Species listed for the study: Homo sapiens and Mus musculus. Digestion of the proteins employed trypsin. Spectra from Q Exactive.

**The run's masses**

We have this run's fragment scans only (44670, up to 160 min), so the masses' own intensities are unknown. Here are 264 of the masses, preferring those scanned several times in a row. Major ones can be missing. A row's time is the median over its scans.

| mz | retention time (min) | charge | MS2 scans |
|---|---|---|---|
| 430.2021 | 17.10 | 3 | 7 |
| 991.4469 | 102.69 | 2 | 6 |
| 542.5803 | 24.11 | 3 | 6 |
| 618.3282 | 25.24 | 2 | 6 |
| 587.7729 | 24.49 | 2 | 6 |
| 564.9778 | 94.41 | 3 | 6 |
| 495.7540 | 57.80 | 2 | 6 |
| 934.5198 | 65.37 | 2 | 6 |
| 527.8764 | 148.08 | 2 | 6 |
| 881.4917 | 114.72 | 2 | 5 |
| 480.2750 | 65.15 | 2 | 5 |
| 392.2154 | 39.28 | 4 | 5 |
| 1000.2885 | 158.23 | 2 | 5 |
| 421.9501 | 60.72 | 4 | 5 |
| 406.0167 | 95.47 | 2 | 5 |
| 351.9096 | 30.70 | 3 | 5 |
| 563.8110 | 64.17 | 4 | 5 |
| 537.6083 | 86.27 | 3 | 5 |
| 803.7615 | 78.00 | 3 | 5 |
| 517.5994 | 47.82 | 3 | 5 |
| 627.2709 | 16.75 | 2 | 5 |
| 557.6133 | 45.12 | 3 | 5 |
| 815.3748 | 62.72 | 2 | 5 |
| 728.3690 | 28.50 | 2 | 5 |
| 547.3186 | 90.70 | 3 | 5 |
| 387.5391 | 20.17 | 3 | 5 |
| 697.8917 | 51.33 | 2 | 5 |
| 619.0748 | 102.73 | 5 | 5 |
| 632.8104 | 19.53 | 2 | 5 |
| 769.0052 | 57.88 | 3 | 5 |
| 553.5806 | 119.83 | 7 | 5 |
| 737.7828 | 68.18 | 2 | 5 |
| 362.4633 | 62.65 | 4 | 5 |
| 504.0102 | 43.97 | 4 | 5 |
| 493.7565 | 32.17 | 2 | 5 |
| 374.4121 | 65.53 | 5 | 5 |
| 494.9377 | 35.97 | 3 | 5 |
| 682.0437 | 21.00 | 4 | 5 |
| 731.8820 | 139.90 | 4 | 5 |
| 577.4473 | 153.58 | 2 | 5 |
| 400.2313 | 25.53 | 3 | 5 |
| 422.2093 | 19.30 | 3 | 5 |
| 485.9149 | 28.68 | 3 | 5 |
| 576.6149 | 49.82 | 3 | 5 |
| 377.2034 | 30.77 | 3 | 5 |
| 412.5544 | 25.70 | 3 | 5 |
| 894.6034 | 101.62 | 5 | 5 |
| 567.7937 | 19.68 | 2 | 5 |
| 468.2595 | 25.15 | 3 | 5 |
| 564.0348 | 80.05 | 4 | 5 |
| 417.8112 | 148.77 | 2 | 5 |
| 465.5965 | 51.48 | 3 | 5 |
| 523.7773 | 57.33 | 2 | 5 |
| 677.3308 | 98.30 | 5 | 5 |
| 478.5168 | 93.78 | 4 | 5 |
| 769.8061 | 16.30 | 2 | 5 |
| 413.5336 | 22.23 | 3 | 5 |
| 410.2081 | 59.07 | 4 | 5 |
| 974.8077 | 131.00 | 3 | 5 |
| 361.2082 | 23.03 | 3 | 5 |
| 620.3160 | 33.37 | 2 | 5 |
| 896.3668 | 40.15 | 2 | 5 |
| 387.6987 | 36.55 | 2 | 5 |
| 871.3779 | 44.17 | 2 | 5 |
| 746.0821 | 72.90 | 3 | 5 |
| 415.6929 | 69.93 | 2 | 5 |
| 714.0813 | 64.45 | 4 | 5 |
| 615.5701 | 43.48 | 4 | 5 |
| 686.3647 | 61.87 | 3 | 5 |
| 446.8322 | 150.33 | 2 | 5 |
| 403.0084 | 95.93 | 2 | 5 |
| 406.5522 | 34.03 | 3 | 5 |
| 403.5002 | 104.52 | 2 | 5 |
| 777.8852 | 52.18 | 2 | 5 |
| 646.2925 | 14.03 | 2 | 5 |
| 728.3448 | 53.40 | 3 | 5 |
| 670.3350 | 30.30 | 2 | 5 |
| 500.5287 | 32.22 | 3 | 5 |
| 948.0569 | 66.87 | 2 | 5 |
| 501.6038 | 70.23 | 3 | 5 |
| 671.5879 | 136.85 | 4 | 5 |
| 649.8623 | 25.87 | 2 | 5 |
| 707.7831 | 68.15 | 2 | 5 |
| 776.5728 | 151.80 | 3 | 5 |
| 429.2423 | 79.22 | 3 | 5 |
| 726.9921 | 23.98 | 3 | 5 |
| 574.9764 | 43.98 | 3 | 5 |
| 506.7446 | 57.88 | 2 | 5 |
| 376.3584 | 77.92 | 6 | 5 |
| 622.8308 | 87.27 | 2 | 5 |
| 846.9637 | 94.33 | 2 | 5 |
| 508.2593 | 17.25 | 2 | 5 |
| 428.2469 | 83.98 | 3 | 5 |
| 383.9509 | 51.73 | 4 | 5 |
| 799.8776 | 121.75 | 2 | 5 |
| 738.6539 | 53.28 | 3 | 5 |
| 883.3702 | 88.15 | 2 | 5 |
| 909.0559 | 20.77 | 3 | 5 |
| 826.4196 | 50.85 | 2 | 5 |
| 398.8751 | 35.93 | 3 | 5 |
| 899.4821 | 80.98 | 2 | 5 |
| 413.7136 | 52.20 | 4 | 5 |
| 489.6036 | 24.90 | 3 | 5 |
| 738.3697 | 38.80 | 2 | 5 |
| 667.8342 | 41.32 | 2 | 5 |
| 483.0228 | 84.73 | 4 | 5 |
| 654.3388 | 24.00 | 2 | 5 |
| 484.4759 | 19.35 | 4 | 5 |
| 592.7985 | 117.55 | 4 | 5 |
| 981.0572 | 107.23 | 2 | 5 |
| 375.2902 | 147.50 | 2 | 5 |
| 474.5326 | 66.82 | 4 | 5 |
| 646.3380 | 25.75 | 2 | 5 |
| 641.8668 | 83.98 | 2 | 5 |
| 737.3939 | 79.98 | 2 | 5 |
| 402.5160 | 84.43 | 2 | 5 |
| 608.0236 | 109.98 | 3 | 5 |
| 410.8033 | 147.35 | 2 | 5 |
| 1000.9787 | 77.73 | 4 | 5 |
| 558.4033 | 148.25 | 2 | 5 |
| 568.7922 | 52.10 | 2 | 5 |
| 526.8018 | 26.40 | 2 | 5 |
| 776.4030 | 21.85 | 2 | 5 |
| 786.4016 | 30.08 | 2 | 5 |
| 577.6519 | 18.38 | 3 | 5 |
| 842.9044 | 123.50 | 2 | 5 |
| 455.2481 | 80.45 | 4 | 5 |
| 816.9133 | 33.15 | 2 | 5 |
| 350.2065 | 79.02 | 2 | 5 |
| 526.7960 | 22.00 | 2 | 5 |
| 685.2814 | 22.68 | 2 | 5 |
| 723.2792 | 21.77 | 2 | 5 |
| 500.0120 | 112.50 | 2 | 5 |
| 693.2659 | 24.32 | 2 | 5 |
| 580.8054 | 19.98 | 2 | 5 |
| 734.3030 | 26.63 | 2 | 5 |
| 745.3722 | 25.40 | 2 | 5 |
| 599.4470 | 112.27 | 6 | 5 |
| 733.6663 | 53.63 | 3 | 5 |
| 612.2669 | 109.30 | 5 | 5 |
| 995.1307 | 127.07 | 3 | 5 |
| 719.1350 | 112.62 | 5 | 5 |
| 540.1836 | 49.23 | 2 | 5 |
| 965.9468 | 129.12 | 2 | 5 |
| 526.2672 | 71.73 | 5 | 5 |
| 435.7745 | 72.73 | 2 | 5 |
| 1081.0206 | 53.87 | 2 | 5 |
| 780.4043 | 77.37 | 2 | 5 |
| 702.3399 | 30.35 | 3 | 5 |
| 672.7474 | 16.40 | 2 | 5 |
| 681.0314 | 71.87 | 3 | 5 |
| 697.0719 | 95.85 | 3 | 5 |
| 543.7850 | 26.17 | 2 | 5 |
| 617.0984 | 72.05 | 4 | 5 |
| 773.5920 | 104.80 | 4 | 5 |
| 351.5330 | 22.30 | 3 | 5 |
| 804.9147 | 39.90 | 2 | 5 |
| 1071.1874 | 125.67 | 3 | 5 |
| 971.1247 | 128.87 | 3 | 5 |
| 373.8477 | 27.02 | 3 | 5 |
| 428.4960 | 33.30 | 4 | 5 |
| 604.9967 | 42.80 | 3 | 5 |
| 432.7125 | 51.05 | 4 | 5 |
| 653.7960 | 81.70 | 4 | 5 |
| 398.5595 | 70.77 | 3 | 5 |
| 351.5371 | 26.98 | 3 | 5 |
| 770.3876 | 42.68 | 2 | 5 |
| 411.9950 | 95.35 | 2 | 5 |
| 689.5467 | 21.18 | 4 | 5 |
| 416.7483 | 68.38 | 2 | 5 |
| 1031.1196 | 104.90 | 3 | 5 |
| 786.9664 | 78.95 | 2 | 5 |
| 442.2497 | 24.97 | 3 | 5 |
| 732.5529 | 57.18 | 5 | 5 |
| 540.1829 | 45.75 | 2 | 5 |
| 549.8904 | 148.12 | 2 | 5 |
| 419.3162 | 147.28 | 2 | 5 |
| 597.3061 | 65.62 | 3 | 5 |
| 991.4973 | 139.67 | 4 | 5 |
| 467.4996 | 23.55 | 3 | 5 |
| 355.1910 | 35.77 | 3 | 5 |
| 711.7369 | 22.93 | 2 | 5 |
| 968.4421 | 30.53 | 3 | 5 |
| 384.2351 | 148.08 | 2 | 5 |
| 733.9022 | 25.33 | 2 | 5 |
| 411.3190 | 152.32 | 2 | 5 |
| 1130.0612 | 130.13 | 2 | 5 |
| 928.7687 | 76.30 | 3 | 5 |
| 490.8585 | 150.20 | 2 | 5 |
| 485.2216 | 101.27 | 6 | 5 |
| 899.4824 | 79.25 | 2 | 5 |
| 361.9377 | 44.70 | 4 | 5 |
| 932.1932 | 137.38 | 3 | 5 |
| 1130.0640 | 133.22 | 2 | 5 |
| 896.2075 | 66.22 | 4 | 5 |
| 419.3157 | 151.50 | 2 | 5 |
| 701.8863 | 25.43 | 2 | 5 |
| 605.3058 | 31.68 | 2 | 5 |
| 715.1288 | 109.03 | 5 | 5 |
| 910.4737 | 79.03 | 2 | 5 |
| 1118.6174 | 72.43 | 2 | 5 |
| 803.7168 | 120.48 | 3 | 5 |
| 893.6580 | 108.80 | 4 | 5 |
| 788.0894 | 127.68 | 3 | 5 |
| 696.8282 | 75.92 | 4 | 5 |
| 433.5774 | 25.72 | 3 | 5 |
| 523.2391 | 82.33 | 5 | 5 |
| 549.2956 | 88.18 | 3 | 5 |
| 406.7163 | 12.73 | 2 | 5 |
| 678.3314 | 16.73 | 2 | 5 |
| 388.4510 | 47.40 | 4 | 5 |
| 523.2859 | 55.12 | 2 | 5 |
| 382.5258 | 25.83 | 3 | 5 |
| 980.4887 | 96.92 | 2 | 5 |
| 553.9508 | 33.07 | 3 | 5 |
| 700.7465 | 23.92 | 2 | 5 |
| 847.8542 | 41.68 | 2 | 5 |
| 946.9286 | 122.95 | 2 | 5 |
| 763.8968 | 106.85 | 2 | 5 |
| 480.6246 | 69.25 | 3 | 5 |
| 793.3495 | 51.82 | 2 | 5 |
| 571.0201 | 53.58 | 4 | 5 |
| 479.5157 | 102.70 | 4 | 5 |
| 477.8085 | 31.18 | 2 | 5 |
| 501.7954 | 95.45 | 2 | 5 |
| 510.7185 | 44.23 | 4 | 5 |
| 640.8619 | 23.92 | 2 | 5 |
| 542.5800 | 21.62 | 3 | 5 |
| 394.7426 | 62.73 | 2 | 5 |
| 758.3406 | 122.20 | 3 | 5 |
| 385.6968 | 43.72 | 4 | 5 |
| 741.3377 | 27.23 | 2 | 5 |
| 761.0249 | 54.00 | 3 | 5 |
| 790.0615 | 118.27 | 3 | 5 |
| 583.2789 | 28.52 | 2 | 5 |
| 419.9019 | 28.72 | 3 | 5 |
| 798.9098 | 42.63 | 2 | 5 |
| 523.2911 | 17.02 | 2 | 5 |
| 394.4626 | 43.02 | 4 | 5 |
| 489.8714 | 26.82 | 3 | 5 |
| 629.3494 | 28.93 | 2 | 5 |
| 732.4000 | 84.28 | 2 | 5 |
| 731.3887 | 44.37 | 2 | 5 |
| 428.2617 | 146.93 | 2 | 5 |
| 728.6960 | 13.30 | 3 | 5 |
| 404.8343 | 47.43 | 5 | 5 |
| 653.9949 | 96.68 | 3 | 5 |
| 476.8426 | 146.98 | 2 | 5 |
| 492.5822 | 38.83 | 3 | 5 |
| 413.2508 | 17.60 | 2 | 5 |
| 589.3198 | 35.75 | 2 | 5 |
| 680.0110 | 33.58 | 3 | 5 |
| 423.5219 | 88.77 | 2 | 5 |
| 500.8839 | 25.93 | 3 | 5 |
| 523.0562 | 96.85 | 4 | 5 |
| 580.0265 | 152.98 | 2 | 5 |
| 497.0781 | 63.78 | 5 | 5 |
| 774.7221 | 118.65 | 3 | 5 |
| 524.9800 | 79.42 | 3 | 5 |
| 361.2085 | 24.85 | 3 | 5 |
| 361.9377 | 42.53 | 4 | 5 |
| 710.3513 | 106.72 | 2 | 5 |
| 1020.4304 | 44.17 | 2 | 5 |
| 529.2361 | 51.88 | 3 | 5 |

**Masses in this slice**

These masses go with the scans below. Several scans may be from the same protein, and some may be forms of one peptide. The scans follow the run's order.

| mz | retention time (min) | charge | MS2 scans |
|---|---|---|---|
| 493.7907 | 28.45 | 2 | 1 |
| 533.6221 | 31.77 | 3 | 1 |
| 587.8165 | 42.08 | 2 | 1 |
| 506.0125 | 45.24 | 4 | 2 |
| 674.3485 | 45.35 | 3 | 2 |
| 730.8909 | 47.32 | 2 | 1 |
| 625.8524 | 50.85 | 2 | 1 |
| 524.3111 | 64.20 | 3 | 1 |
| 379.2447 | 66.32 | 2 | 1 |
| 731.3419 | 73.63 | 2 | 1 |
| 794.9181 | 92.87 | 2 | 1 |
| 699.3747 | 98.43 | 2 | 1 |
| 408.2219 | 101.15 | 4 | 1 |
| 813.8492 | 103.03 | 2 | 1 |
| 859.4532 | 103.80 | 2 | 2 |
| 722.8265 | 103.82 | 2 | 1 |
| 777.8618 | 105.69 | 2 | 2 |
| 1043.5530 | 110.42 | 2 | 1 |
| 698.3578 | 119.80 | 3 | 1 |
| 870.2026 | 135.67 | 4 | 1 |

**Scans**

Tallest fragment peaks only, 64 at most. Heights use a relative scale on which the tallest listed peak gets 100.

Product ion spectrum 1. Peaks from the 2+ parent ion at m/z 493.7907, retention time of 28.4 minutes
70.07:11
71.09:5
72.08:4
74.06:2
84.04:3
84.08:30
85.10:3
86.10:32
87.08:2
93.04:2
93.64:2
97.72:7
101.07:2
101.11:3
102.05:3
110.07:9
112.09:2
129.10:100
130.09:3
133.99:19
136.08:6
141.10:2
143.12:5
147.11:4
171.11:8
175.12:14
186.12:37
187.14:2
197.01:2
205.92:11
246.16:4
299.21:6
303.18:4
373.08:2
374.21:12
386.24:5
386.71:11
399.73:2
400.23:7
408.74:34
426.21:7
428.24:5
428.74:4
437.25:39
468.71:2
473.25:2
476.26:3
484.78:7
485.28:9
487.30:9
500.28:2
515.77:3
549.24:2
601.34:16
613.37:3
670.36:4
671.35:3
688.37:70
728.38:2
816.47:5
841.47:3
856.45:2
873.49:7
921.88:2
Fragment matches: 175.12 (y1), 246.16 (y2), 374.21 (y3), 487.30 (y4), 601.34 (y5), 688.37 (y6), 816.47 (y7), 408.74 (y7^2), 873.49 (y8), 437.25 (y8^2), 171.11 (b2), 299.21 (b3), 386.24 (b4), 500.28 (b5), 613.37 (b6), 670.36 (y6-H2O), 671.35 (y6-NH3), 399.73 (y7-H2O^2), 400.23 (y7-NH3^2), 428.24 (y8-H2O^2), 428.74 (y8-NH3^2), 143.12 (a2), 484.78 (precursor-H2O^2), 485.28 (precursor-NH3^2), 186.12 (internal GK), 84.04 (imm. Q-NH3), 84.08 (imm. K-NH3), 86.10 (imm. L/I), 101.07 (imm. Q), 101.11 (imm. K), 112.09 (imm. R-NH3)
Interpretation: LGKSNIQAR
Posterior probability: 99%
Could also be: n/a

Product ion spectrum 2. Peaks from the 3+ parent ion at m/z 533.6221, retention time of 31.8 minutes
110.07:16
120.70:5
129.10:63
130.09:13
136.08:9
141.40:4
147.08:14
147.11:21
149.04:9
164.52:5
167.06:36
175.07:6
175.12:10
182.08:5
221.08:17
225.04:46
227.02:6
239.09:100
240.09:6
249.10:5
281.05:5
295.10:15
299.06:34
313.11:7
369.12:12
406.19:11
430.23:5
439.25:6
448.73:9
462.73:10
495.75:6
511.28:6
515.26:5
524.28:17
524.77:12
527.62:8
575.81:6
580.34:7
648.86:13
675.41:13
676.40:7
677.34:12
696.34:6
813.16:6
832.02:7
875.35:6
Fragment matches: 147.11 (y1), 675.41 (y6), 580.34 (y10^2), 648.86 (y11^2), 175.07 (b2), 696.34 (b6), 406.19 (b7^2), 462.73 (b8^2), 677.34 (b12^2), 129.10 (y1-H2O), 130.09 (y1-NH3), 147.08 (a2), 527.62 (precursor-H2O^3), 110.07 (imm. H)
Interpretation: SSQHKQDLTEKAVK
Posterior probability: 99%
Could also be: n/a

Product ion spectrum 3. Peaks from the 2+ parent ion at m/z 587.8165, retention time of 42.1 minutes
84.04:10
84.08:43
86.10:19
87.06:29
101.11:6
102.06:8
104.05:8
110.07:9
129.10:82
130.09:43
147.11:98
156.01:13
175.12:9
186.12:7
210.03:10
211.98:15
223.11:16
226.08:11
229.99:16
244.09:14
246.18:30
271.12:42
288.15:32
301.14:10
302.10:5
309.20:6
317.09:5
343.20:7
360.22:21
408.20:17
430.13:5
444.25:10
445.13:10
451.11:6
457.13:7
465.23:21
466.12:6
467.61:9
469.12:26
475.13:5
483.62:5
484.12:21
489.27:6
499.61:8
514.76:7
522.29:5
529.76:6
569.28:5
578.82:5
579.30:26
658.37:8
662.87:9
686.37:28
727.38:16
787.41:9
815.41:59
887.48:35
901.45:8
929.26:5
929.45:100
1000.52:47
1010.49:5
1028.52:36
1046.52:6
Fragment matches: 147.11 (y1), 246.18 (y2), 360.22 (y3), 489.27 (y4), 887.48 (y8), 444.25 (y8^2), 288.15 (b2), 686.37 (b6), 815.41 (b7), 408.20 (b7^2), 929.45 (b8), 465.23 (b8^2), 1028.52 (b9), 514.76 (b9^2), 129.10 (y1-H2O), 130.09 (y1-NH3), 343.20 (y3-NH3), 271.12 (b2-NH3), 569.28 (b5-H2O), 658.37 (a6), 787.41 (a7), 901.45 (a8), 1000.52 (a9), 578.82 (precursor-H2O^2), 579.30 (precursor-NH3^2), 226.08 (internal EN-H2O), 244.09 (internal EN), 84.04 (imm. E-H2O), 84.08 (imm. K-NH3), 87.06 (imm. N), 101.11 (imm. K), 102.06 (imm. E), 104.05 (imm. M)
Interpretation: MRPTTVENVK
Posterior probability: 98%
Could also be: n/a

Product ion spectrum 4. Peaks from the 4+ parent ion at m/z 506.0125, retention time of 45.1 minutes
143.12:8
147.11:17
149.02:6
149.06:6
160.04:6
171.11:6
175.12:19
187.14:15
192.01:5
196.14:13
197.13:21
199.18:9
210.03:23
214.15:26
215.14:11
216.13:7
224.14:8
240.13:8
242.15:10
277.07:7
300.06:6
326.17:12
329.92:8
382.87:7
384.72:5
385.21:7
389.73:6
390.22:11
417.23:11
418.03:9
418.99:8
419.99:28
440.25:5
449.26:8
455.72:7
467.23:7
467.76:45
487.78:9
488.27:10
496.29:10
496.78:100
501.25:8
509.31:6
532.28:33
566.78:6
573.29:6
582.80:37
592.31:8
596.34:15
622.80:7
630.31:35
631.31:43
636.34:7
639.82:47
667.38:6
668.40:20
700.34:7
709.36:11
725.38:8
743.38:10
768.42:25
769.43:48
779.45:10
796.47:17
Fragment matches: 175.12 (y1), 417.23 (y7^2), 467.76 (y8^2), 532.28 (y9^2), 582.80 (y10^2), 639.82 (y11^2), 216.13 (b2), 573.29 (b5), 630.31 (b6), 743.38 (b7), 631.31 (y11-NH3^2), 725.38 (b7-H2O)
Interpretation: SKEEVGINTETSSAERKR
Posterior probability: 99%
Could also be: n/a

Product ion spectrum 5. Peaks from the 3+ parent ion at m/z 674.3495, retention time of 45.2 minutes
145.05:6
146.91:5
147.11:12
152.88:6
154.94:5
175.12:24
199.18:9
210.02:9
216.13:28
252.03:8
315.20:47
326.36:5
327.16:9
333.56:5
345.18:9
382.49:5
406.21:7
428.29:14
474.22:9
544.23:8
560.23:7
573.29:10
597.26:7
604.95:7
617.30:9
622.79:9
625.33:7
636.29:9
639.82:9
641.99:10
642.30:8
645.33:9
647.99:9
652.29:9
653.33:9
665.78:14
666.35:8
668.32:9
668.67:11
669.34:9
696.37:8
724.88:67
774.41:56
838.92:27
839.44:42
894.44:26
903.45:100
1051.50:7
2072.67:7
The same neutral mass as scan 4, at another charge and at about the same time. Recurring here: that scan's b2, b5, y1 and y11^2.
Fragment matches: 175.12 (y1), 639.82 (y11^2), 696.37 (y12^2), 724.88 (y13^2), 774.41 (y14^2), 838.92 (y15^2), 903.45 (y16^2), 645.33 (y17^3), 216.13 (b2), 345.18 (b3), 474.22 (b4), 573.29 (b5), 894.44 (y16-H2O^2), 327.16 (b3-H2O), 668.67 (precursor-NH3^3)
Interpretation: SKEEVGINTETSSAERKR
Posterior probability: 90%
Could also be: n/a

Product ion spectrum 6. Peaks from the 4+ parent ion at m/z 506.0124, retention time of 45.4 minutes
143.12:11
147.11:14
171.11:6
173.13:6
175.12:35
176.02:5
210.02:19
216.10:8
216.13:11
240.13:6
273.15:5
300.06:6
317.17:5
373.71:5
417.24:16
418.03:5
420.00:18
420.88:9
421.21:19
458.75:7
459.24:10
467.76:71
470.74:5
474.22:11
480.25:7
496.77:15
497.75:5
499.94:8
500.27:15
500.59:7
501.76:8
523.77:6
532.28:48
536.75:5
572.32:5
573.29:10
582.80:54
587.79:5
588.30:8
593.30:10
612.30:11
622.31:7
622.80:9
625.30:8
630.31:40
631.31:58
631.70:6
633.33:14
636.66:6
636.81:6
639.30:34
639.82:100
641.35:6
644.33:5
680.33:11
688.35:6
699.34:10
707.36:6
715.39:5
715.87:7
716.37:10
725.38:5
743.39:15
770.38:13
Same precursor as scan 4 and at about the same time. Shared peaks include that scan's b6, b7, y1, y7^2, y8^2, y9^2, y10^2 and y11^2.
Fragment matches: 175.12 (y1), 373.71 (y6^2), 417.24 (y7^2), 467.76 (y8^2), 532.28 (y9^2), 582.80 (y10^2), 639.82 (y11^2), 216.13 (b2), 474.22 (b4), 573.29 (b5), 630.31 (b6), 743.39 (b7), 458.75 (y8-H2O^2), 459.24 (y8-NH3^2), 631.31 (y11-NH3^2), 715.87 (y13-H2O^2), 612.30 (b6-H2O), 725.38 (b7-H2O), 470.74 (b9-H2O^2), 715.39 (a7), 143.12 (internal GI-CO), 171.11 (internal GI), 216.10 (internal NT), 716.37 (y13-H2O^2 13C)
Interpretation: SKEEVGINTETSSAERKR
Posterior probability: 99%
Could also be: n/a

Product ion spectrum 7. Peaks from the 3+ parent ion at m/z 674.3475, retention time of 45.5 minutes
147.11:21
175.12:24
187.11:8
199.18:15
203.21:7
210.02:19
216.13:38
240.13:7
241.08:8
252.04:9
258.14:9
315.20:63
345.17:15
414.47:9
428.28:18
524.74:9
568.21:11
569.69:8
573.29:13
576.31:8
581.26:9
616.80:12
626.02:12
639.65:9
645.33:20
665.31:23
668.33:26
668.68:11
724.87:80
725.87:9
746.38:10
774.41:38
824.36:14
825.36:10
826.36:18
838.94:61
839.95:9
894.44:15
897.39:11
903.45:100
Same neutral mass as scan 6, at another charge and at about the same time. Shared peaks include scan 6's b2, b5 and y1.
Fragment matches: 175.12 (y1), 724.87 (y13^2), 774.41 (y14^2), 838.94 (y15^2), 903.45 (y16^2), 645.33 (y17^3), 216.13 (b2), 345.17 (b3), 573.29 (b5), 894.44 (y16-H2O^2), 668.68 (precursor-NH3^3), 240.13 (internal KE-H2O), 258.14 (internal KE)
Interpretation: SKEEVGINTETSSAERKR
Posterior probability: 90%
Could also be: n/a

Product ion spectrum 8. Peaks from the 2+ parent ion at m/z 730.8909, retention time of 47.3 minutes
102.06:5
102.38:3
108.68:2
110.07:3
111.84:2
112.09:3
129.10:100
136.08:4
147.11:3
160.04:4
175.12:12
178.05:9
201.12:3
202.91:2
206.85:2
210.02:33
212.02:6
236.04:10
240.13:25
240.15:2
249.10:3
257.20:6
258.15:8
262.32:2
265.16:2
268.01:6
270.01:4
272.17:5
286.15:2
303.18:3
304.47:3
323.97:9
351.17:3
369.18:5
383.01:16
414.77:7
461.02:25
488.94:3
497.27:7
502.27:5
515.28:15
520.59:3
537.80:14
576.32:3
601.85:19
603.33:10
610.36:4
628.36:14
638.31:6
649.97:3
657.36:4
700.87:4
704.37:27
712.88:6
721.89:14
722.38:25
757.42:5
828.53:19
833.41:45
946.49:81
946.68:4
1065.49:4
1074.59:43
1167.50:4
Fragment matches: 175.12 (y1), 303.18 (y2), 502.27 (y4), 603.33 (y5), 704.37 (y6), 833.41 (y7), 946.49 (y8), 1074.59 (y9), 537.80 (y9^2), 601.85 (y10^2), 515.28 (b4), 628.36 (b5), 757.42 (b6), 286.15 (y2-NH3), 657.36 (y11-H2O^2), 369.18 (b3-H2O), 497.27 (b4-H2O), 610.36 (b5-H2O), 102.06 (a1), 722.38 (precursor-NH3^2), 240.13 (internal EK-H2O), 257.20 (internal KK), 258.15 (internal EK), 112.09 (imm. R-NH3)
Interpretation: (+42.01)-SEKKLETTAQQR
Posterior probability: 85%
Could also be: n/a

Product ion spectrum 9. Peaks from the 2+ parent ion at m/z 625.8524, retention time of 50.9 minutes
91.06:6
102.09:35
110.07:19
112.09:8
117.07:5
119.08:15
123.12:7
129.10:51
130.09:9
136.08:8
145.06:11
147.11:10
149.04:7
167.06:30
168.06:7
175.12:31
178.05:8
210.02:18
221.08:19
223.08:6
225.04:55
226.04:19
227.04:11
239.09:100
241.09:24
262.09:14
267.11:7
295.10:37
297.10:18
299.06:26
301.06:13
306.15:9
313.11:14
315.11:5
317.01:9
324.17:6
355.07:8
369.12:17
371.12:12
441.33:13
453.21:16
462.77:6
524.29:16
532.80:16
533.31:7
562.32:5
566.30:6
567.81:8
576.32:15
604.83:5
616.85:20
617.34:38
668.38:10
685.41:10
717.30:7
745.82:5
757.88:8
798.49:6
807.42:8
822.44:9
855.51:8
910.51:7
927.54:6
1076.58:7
Fragment matches: 175.12 (y1), 685.41 (y6), 798.49 (y7), 927.54 (y8), 532.80 (y9^2), 576.32 (y10^2), 324.17 (b3), 453.21 (b4), 566.30 (b5), 1076.58 (b10), 668.38 (y6-NH3), 910.51 (y8-NH3), 524.29 (y9-NH3^2), 567.81 (y10-NH3^2), 306.15 (b3-H2O), 616.85 (precursor-H2O^2), 617.34 (precursor-NH3^2), 110.07 (imm. H), 112.09 (imm. R-NH3)
Interpretation: VSHELGPSLRR
Posterior probability: 99%
Could also be: n/a

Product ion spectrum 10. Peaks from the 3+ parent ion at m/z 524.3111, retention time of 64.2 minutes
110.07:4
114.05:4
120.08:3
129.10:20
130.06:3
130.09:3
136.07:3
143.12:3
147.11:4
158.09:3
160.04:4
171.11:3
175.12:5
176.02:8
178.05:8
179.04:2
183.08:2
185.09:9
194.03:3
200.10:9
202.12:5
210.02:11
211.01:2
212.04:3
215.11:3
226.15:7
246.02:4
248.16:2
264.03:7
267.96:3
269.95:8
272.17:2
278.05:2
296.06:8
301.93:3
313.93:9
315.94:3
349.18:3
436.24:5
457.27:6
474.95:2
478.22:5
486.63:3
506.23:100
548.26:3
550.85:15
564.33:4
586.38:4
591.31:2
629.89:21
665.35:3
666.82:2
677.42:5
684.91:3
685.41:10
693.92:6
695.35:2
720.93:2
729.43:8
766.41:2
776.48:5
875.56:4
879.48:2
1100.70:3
Fragment matches: 147.11 (y1), 248.16 (y2), 436.24 (y4), 564.33 (y5), 677.42 (y6), 776.48 (y7), 875.56 (y8), 1100.70 (y10), 550.85 (y10^2), 586.38 (y11^2), 629.89 (y12^2), 693.92 (y13^2), 729.43 (y14^2), 486.63 (y14^3), 114.05 (b1), 185.09 (b2), 129.10 (y1-H2O), 130.09 (y1-NH3), 684.91 (y13-H2O^2), 685.41 (y13-NH3^2), 720.93 (y14-NH3^2)
Interpretation: (+42.01)-AAQSAPKVVLKSTTK
Posterior probability: 99%
Could also be: n/a

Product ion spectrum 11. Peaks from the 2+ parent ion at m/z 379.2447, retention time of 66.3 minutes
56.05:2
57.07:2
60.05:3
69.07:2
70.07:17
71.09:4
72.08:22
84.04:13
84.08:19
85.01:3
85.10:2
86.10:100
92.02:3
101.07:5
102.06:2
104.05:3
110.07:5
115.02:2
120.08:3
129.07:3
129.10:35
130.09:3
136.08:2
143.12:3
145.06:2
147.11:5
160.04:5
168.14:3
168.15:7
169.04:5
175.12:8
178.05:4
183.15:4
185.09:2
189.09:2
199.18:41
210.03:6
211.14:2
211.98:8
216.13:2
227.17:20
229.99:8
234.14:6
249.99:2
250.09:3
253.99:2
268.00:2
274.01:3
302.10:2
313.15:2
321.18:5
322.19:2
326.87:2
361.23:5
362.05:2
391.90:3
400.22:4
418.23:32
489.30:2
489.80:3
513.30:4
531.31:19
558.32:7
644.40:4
Fragment matches: 147.11 (y1), 234.14 (y2), 321.18 (y3), 418.23 (y4), 531.31 (y5), 644.40 (y6), 227.17 (b2), 129.10 (y1-H2O), 130.09 (y1-NH3), 216.13 (y2-H2O), 400.22 (y4-H2O), 513.30 (y5-H2O), 199.18 (a2), 183.15 (internal LP-CO), 185.09 (internal PS), 211.14 (internal LP), 60.05 (imm. S), 70.07 (imm. P), 84.08 (imm. K-NH3), 86.10 (imm. L/I)
Interpretation: LLLPSSK
Posterior probability: 99%
Could also be: n/a

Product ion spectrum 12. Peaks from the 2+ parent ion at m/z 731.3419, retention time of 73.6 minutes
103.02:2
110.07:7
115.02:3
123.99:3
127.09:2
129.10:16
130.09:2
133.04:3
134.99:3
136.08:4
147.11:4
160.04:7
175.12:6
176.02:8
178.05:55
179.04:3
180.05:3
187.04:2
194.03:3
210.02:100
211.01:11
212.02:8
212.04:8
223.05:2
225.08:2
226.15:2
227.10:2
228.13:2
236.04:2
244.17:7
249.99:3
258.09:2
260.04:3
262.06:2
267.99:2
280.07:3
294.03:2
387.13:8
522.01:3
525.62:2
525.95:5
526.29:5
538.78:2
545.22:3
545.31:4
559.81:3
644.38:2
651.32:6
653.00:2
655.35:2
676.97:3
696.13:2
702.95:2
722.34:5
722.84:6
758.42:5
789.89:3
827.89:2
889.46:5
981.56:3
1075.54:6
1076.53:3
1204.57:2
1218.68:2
Fragment matches: 175.12 (y1), 545.31 (y4), 644.38 (y5), 758.42 (y6), 889.46 (y7), 1075.54 (y8), 651.32 (y10^2), 258.09 (b2), 387.13 (b3), 133.04 (a1)
Interpretation: C(+57.02)PEWMNVQNKR
Posterior probability: 99%
Could also be: n/a

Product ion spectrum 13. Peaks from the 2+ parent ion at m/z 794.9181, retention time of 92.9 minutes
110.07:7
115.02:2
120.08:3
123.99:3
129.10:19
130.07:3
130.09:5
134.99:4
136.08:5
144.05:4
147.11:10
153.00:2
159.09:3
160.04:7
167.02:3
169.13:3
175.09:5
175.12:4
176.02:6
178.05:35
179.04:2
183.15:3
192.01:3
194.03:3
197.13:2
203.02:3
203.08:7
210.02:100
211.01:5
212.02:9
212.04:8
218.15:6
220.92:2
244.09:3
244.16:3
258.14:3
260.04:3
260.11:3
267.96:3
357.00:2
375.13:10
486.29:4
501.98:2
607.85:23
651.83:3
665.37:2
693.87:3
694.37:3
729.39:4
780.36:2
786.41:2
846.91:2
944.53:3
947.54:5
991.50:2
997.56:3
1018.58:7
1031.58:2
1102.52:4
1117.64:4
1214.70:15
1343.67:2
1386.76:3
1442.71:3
Fragment matches: 147.11 (y1), 218.15 (y2), 947.54 (y8), 1018.58 (y9), 1117.64 (y10), 1214.70 (y11), 607.85 (y11^2), 665.37 (y12^2), 1386.76 (y13), 693.87 (y13^2), 729.39 (y14^2), 203.08 (b2), 260.11 (b3), 375.13 (b4), 1442.71 (b14), 129.10 (y1-H2O), 130.09 (y1-NH3), 175.09 (a2), 786.41 (precursor-NH3^2), 244.09 (internal AGD), 120.08 (imm. F), 694.37 (y13^2 13C)
Interpretation: MAGDPVANVRFNVAK
Posterior probability: 99%
Could also be: n/a

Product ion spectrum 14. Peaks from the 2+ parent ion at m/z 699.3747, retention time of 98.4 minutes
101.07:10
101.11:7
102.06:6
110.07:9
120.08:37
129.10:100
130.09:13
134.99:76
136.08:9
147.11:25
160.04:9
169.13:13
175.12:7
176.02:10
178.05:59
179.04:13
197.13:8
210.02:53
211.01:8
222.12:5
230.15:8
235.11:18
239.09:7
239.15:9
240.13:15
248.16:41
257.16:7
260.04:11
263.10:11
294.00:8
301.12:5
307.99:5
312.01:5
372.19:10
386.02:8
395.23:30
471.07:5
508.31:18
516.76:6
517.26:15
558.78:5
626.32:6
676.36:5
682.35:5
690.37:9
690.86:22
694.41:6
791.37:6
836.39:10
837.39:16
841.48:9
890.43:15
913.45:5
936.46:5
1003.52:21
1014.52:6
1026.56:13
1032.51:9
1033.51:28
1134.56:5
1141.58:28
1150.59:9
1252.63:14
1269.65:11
Fragment matches: 147.11 (y1), 248.16 (y2), 395.23 (y3), 508.31 (y4), 890.43 (b7), 1003.52 (b8), 1150.59 (b9), 626.32 (b10^2), 129.10 (y1-H2O), 130.09 (y1-NH3), 230.15 (y2-H2O), 102.06 (a1), 690.86 (precursor-NH3^2), 101.11 (imm. K), 120.08 (imm. F)
Interpretation: EFKEREAIFTK
Posterior probability: 98%
Could also be: n/a

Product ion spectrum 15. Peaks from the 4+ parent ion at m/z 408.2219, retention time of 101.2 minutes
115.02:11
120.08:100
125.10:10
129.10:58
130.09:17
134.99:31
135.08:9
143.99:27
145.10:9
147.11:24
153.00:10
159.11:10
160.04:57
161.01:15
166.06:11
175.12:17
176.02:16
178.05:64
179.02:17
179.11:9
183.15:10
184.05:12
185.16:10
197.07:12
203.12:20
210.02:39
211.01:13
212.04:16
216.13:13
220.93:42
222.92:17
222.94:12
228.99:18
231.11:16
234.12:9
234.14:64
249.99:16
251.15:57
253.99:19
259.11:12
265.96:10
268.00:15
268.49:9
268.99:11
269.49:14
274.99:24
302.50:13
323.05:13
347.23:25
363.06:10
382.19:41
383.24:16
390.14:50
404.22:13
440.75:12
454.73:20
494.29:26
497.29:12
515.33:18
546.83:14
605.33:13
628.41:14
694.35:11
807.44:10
Fragment matches: 147.11 (y1), 234.14 (y2), 347.23 (y3), 494.29 (y4), 251.15 (b2), 382.19 (b3), 454.73 (b8^2), 129.10 (y1-H2O), 130.09 (y1-NH3), 216.13 (y2-H2O), 605.33 (y5-H2O), 120.08 (imm. F)
Interpretation: IHMPEKTAVEFLSK
Posterior probability: 99%
Could also be: n/a

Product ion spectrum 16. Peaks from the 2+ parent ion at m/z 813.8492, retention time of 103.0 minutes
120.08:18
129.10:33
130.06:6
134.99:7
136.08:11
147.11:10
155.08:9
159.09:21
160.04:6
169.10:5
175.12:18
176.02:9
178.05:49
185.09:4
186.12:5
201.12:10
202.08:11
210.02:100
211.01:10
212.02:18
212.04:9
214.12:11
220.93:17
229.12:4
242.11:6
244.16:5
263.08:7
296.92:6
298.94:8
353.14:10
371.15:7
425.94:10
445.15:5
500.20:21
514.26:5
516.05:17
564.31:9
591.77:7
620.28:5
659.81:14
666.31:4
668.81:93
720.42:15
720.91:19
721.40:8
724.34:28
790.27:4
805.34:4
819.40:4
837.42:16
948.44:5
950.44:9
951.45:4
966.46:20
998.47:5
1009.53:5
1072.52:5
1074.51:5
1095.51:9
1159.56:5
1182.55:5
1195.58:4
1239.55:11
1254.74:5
Fragment matches: 175.12 (y1), 564.31 (y5), 724.34 (y6), 837.42 (y7), 966.46 (y8), 1095.51 (y9), 1182.55 (y10), 591.77 (y10^2), 1239.55 (y11), 620.28 (y11^2), 668.81 (y12^2), 445.15 (b4), 790.27 (b7), 819.40 (y7-H2O), 948.44 (y8-H2O), 659.81 (y12-H2O^2), 263.08 (a2), 805.34 (precursor-NH3^2), 242.11 (internal PGS), 371.15 (internal PGSE), 500.20 (internal PGSEE), 120.08 (imm. F)
Interpretation: C(+39.99)FPGSEEIC(+57.02)SSSKR
Posterior probability: 75%
Could also be: n/a

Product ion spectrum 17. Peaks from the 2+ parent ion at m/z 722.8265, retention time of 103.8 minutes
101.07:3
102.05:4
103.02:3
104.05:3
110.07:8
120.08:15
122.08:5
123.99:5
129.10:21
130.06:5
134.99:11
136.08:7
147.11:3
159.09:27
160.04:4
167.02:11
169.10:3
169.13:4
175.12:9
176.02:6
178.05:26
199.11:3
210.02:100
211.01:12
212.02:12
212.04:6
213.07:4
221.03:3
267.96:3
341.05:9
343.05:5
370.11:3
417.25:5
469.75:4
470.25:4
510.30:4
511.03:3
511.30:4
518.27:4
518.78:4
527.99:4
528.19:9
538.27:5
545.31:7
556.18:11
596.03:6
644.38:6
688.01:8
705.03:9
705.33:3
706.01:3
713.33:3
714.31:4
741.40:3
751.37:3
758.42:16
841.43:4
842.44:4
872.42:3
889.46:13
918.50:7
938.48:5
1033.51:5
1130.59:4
Compared with scan 12, this peptide measures about 17.03 Da lighter. Shared peaks include scan 12's y1, y4, y5, y6 and y7. Shifted by that mass: scan 12's b3 to 370.11.
Fragment matches: 175.12 (y1), 417.25 (y3), 545.31 (y4), 644.38 (y5), 758.42 (y6), 889.46 (y7), 538.27 (y8^2), 370.11 (b3), 556.18 (b4), 741.40 (y6-NH3), 213.07 (a2), 528.19 (a4), 714.31 (precursor-NH3^2), 101.07 (imm. Q), 102.05 (imm. E), 104.05 (imm. M), 159.09 (imm. W)
Interpretation: C(+39.99)PEWMNVQNKR
Posterior probability: 70%
Could also be: n/a

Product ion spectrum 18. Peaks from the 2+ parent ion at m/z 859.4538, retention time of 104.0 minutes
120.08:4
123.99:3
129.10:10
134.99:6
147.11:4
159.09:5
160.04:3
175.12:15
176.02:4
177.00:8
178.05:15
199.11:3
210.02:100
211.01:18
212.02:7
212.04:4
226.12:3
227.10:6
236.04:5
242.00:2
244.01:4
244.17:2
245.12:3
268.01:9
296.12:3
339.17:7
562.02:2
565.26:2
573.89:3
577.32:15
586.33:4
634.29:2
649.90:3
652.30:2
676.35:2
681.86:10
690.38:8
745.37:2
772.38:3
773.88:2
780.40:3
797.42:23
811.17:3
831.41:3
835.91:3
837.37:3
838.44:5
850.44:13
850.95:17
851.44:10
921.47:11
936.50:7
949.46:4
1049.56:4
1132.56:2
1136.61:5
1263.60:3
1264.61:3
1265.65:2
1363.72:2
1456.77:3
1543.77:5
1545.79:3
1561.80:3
Fragment matches: 175.12 (y1), 586.33 (y6), 797.42 (y9), 577.32 (y12^2), 690.38 (y14^2), 339.17 (b3), 565.26 (b5), 652.30 (b6), 921.47 (b8), 1132.56 (b11), 1456.77 (b15), 1543.77 (b16), 245.12 (y2-NH3), 780.40 (y9-NH3), 936.50 (y10-NH3), 1136.61 (y12-NH3), 1265.65 (y13-NH3), 681.86 (y14-NH3^2), 634.29 (b6-H2O), 850.44 (precursor-H2O^2), 850.95 (precursor-NH3^2)
Interpretation: (-17.03)-QLNPESIRPGGPGGLSR
Posterior probability: 90%
Could also be: n/a

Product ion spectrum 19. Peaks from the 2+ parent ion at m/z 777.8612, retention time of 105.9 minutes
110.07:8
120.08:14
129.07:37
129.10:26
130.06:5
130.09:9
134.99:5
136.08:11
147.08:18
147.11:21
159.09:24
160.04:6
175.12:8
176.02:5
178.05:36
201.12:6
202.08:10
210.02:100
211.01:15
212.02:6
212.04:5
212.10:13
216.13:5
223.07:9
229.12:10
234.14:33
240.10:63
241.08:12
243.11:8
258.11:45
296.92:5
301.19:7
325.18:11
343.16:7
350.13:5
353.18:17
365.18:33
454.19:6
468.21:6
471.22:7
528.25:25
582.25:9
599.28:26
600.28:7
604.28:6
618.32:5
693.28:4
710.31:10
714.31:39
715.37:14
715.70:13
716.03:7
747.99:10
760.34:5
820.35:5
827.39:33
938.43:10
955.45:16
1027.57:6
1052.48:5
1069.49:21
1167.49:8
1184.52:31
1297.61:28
Fragment matches: 147.11 (y1), 234.14 (y2), 365.18 (y3), 528.25 (y4), 599.28 (y5), 714.31 (y6), 827.39 (y7), 955.45 (y8), 1069.49 (y9), 1184.52 (y10), 1297.61 (y11), 258.11 (b2), 129.10 (y1-H2O), 130.09 (y1-NH3), 216.13 (y2-H2O), 1167.49 (y10-NH3), 240.10 (b2-H2O), 241.08 (b2-NH3), 353.18 (b3-H2O), 468.21 (b4-H2O), 582.25 (b5-H2O), 710.31 (b6-H2O), 201.12 (internal LD-CO), 229.12 (internal LD), 243.11 (internal NQ), 343.16 (internal LDN), 350.13 (internal DAY), 471.22 (internal QLDN), 136.08 (imm. Y)
Interpretation: EQLDNQLDAYMSK
Posterior probability: 99%
Could also be: n/a

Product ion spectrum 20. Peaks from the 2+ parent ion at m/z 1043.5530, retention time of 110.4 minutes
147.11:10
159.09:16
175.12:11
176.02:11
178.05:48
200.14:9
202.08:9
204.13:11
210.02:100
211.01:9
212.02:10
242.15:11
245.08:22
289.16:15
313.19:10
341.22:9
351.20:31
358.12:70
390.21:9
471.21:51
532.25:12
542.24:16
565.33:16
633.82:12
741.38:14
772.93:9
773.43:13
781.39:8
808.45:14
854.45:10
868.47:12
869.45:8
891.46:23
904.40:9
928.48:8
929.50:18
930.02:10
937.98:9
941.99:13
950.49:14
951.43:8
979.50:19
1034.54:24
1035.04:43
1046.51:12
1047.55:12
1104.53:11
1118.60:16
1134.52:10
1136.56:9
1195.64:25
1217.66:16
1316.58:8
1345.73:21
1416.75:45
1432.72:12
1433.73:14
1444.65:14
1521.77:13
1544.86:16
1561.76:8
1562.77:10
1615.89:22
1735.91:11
Fragment matches: 147.11 (y1), 204.13 (y2), 351.20 (y3), 565.33 (y5), 891.46 (y9), 1047.55 (y10), 1118.60 (y11), 1217.66 (y12), 1345.73 (y13), 1416.75 (y14), 1544.86 (y15), 772.93 (y15^2), 1615.89 (y16), 808.45 (y16^2), 929.50 (y18^2), 358.12 (b3), 471.21 (b4), 542.24 (b5), 741.38 (b7), 869.45 (b8), 1195.64 (b11), 1521.77 (b15), 1735.91 (b17), 868.47 (b17^2), 941.99 (b18^2), 950.49 (b9-H2O), 1034.54 (precursor-H2O^2), 1035.04 (precursor-NH3^2), 200.14 (internal AK), 245.08 (internal DE), 773.43 (y15^2 13C)
Interpretation: (+42.01)-ADEIAKAQVARPGGDTIFGK
Posterior probability: 99%
Could also be: n/a

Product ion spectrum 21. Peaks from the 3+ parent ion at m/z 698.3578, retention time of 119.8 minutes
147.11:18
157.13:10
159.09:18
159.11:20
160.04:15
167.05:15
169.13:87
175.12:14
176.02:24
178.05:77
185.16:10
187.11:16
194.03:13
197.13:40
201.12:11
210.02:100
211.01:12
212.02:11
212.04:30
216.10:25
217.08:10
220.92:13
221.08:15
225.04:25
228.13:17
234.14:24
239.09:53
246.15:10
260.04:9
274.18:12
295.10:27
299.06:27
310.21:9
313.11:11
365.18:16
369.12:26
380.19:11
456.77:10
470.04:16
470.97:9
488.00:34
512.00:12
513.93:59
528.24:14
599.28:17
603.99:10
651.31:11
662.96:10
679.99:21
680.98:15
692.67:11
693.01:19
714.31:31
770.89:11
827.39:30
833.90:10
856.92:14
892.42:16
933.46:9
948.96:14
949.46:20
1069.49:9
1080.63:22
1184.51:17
Relative to scan 19, this peptide measures about 538.34 Da heavier. Shared peaks include that scan's y2, y3, y4, y5, y6, y7, y9 and y10.
Fragment matches: 147.11 (y1), 234.14 (y2), 365.18 (y3), 528.24 (y4), 599.28 (y5), 714.31 (y6), 827.39 (y7), 1069.49 (y9), 1184.51 (y10), 892.42 (y15^2), 948.96 (y16^2), 197.13 (b2), 310.21 (b3), 169.13 (a2), 692.67 (precursor-NH3^3), 693.01 (precursor-NH3^3 13C), 949.46 (y16^2 13C)
Interpretation: PVLTKEQLDNQLDAYMSK
Posterior probability: 99%
Could also be: n/a

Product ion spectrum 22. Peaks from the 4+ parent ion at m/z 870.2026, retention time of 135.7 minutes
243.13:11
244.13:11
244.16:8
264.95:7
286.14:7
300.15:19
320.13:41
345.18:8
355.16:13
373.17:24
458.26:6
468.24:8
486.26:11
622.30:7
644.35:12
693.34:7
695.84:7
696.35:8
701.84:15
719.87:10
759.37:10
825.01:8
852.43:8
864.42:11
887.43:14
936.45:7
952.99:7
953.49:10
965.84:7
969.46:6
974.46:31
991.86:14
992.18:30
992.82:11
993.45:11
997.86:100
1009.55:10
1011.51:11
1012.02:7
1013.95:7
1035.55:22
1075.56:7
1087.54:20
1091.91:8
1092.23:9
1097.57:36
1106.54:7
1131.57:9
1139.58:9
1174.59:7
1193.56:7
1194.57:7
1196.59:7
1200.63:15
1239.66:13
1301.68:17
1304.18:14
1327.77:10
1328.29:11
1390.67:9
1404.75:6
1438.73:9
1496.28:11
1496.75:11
Fragment matches: 644.35 (y6), 759.37 (y7), 887.43 (y8), 974.46 (y9), 1087.54 (y10), 1200.63 (y11), 1301.68 (y12), 1438.73 (y13), 719.87 (y13^2), 1011.51 (y18^2), 1075.56 (y19^2), 1139.58 (y20^2), 1239.66 (y22^2), 1304.18 (y23^2), 1496.28 (y27^2), 997.86 (y27^3), 1035.55 (y28^3), 1097.57 (y30^3), 244.13 (b3), 373.17 (b4), 486.26 (b5), 952.99 (y17-H2O^2), 355.16 (b4-H2O), 468.24 (b5-H2O), 852.43 (b9-H2O), 345.18 (a4), 458.26 (a5), 243.13 (internal EL), 286.14 (internal VGE), 300.15 (internal GEL), 953.49 (y17-H2O^2 13C)
Interpretation: SVGELPSTVESLQKVQEQVHTLLSQDQAQAAR via the M+1 peak
Posterior probability: 85%
Could also be: n/a

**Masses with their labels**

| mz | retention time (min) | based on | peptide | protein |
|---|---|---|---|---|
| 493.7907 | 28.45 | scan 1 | LGKSNIQAR | CHTOP |
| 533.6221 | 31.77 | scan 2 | SSQHKQDLTEKAVK | CKAP4 |
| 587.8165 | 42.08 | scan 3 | MRPTTVENVK | WRN |
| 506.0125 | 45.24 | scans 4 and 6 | SKEEVGINTETSSAERKR | WRN |
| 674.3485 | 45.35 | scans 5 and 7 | SKEEVGINTETSSAERKR | WRN |
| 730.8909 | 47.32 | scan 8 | (+42.01)-SEKKLETTAQQR | WRN |
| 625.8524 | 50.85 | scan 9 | VSHELGPSLRR | DHX30 |
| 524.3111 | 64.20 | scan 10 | (+42.01)-AAQSAPKVVLKSTTK | CHTOP |
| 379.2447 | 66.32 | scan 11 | LLLPSSK | WRN |
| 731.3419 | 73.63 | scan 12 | C(+57.02)PEWMNVQNKR | WRN |
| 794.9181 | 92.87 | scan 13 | MAGDPVANVRFNVAK | PPP2R1A |
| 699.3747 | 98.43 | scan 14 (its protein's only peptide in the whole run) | EFKEREAIFTK | Gimap4 (rests on one peptide) |
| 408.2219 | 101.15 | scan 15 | IHMPEKTAVEFLSK | DHX30 |
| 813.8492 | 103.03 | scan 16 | C(+39.99)FPGSEEIC(+57.02)SSSKR (uncertain) | WRN, if the peptide is right |
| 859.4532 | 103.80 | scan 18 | (-17.03)-QLNPESIRPGGPGGLSR | DHX30 |
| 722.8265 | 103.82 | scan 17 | C(+39.99)PEWMNVQNKR (uncertain) | WRN, if the peptide is right |
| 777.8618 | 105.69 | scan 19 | EQLDNQLDAYMSK | CHTOP |
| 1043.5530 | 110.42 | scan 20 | (+42.01)-ADEIAKAQVARPGGDTIFGK | HINT1 |
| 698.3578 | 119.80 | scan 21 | PVLTKEQLDNQLDAYMSK | CHTOP |
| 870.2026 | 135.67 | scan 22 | SVGELPSTVESLQKVQEQVHTLLSQDQAQAAR via the M+1 peak | CKAP4 |

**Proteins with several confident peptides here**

- Scans 1, 10, 19 and 21: 4 peptides of Chromatin target of PRMT1 protein (CHTOP, Q9Y3Y2). These scans cover residues 2-16, 79-87 and 209-226 of its 248 residues.
- Scans 2 and 22: 2 peptides of Cytoskeleton-associated protein 4 (CKAP4, Q07065). These scans cover residues 178-191 and 492-523 of its 602 residues.
- Scans 3, 4, 5, 6, 7, 8, 11 and 12: 5 peptides of Bifunctional 3'-5' exonuclease/ATP-dependent helicase WRN (WRN, Q14191). These scans cover residues 2-13, 15-25, 1074-1080, 1190-1199 and 1388-1405 of its 1432 residues. Scans 16 and 17 may belong here too.
- Scans 9, 15 and 18: 3 peptides of ATP-dependent RNA helicase DHX30 (DHX30, Q7L2E3). These scans cover residues 167-183, 503-513 and 825-838 of its 1194 residues.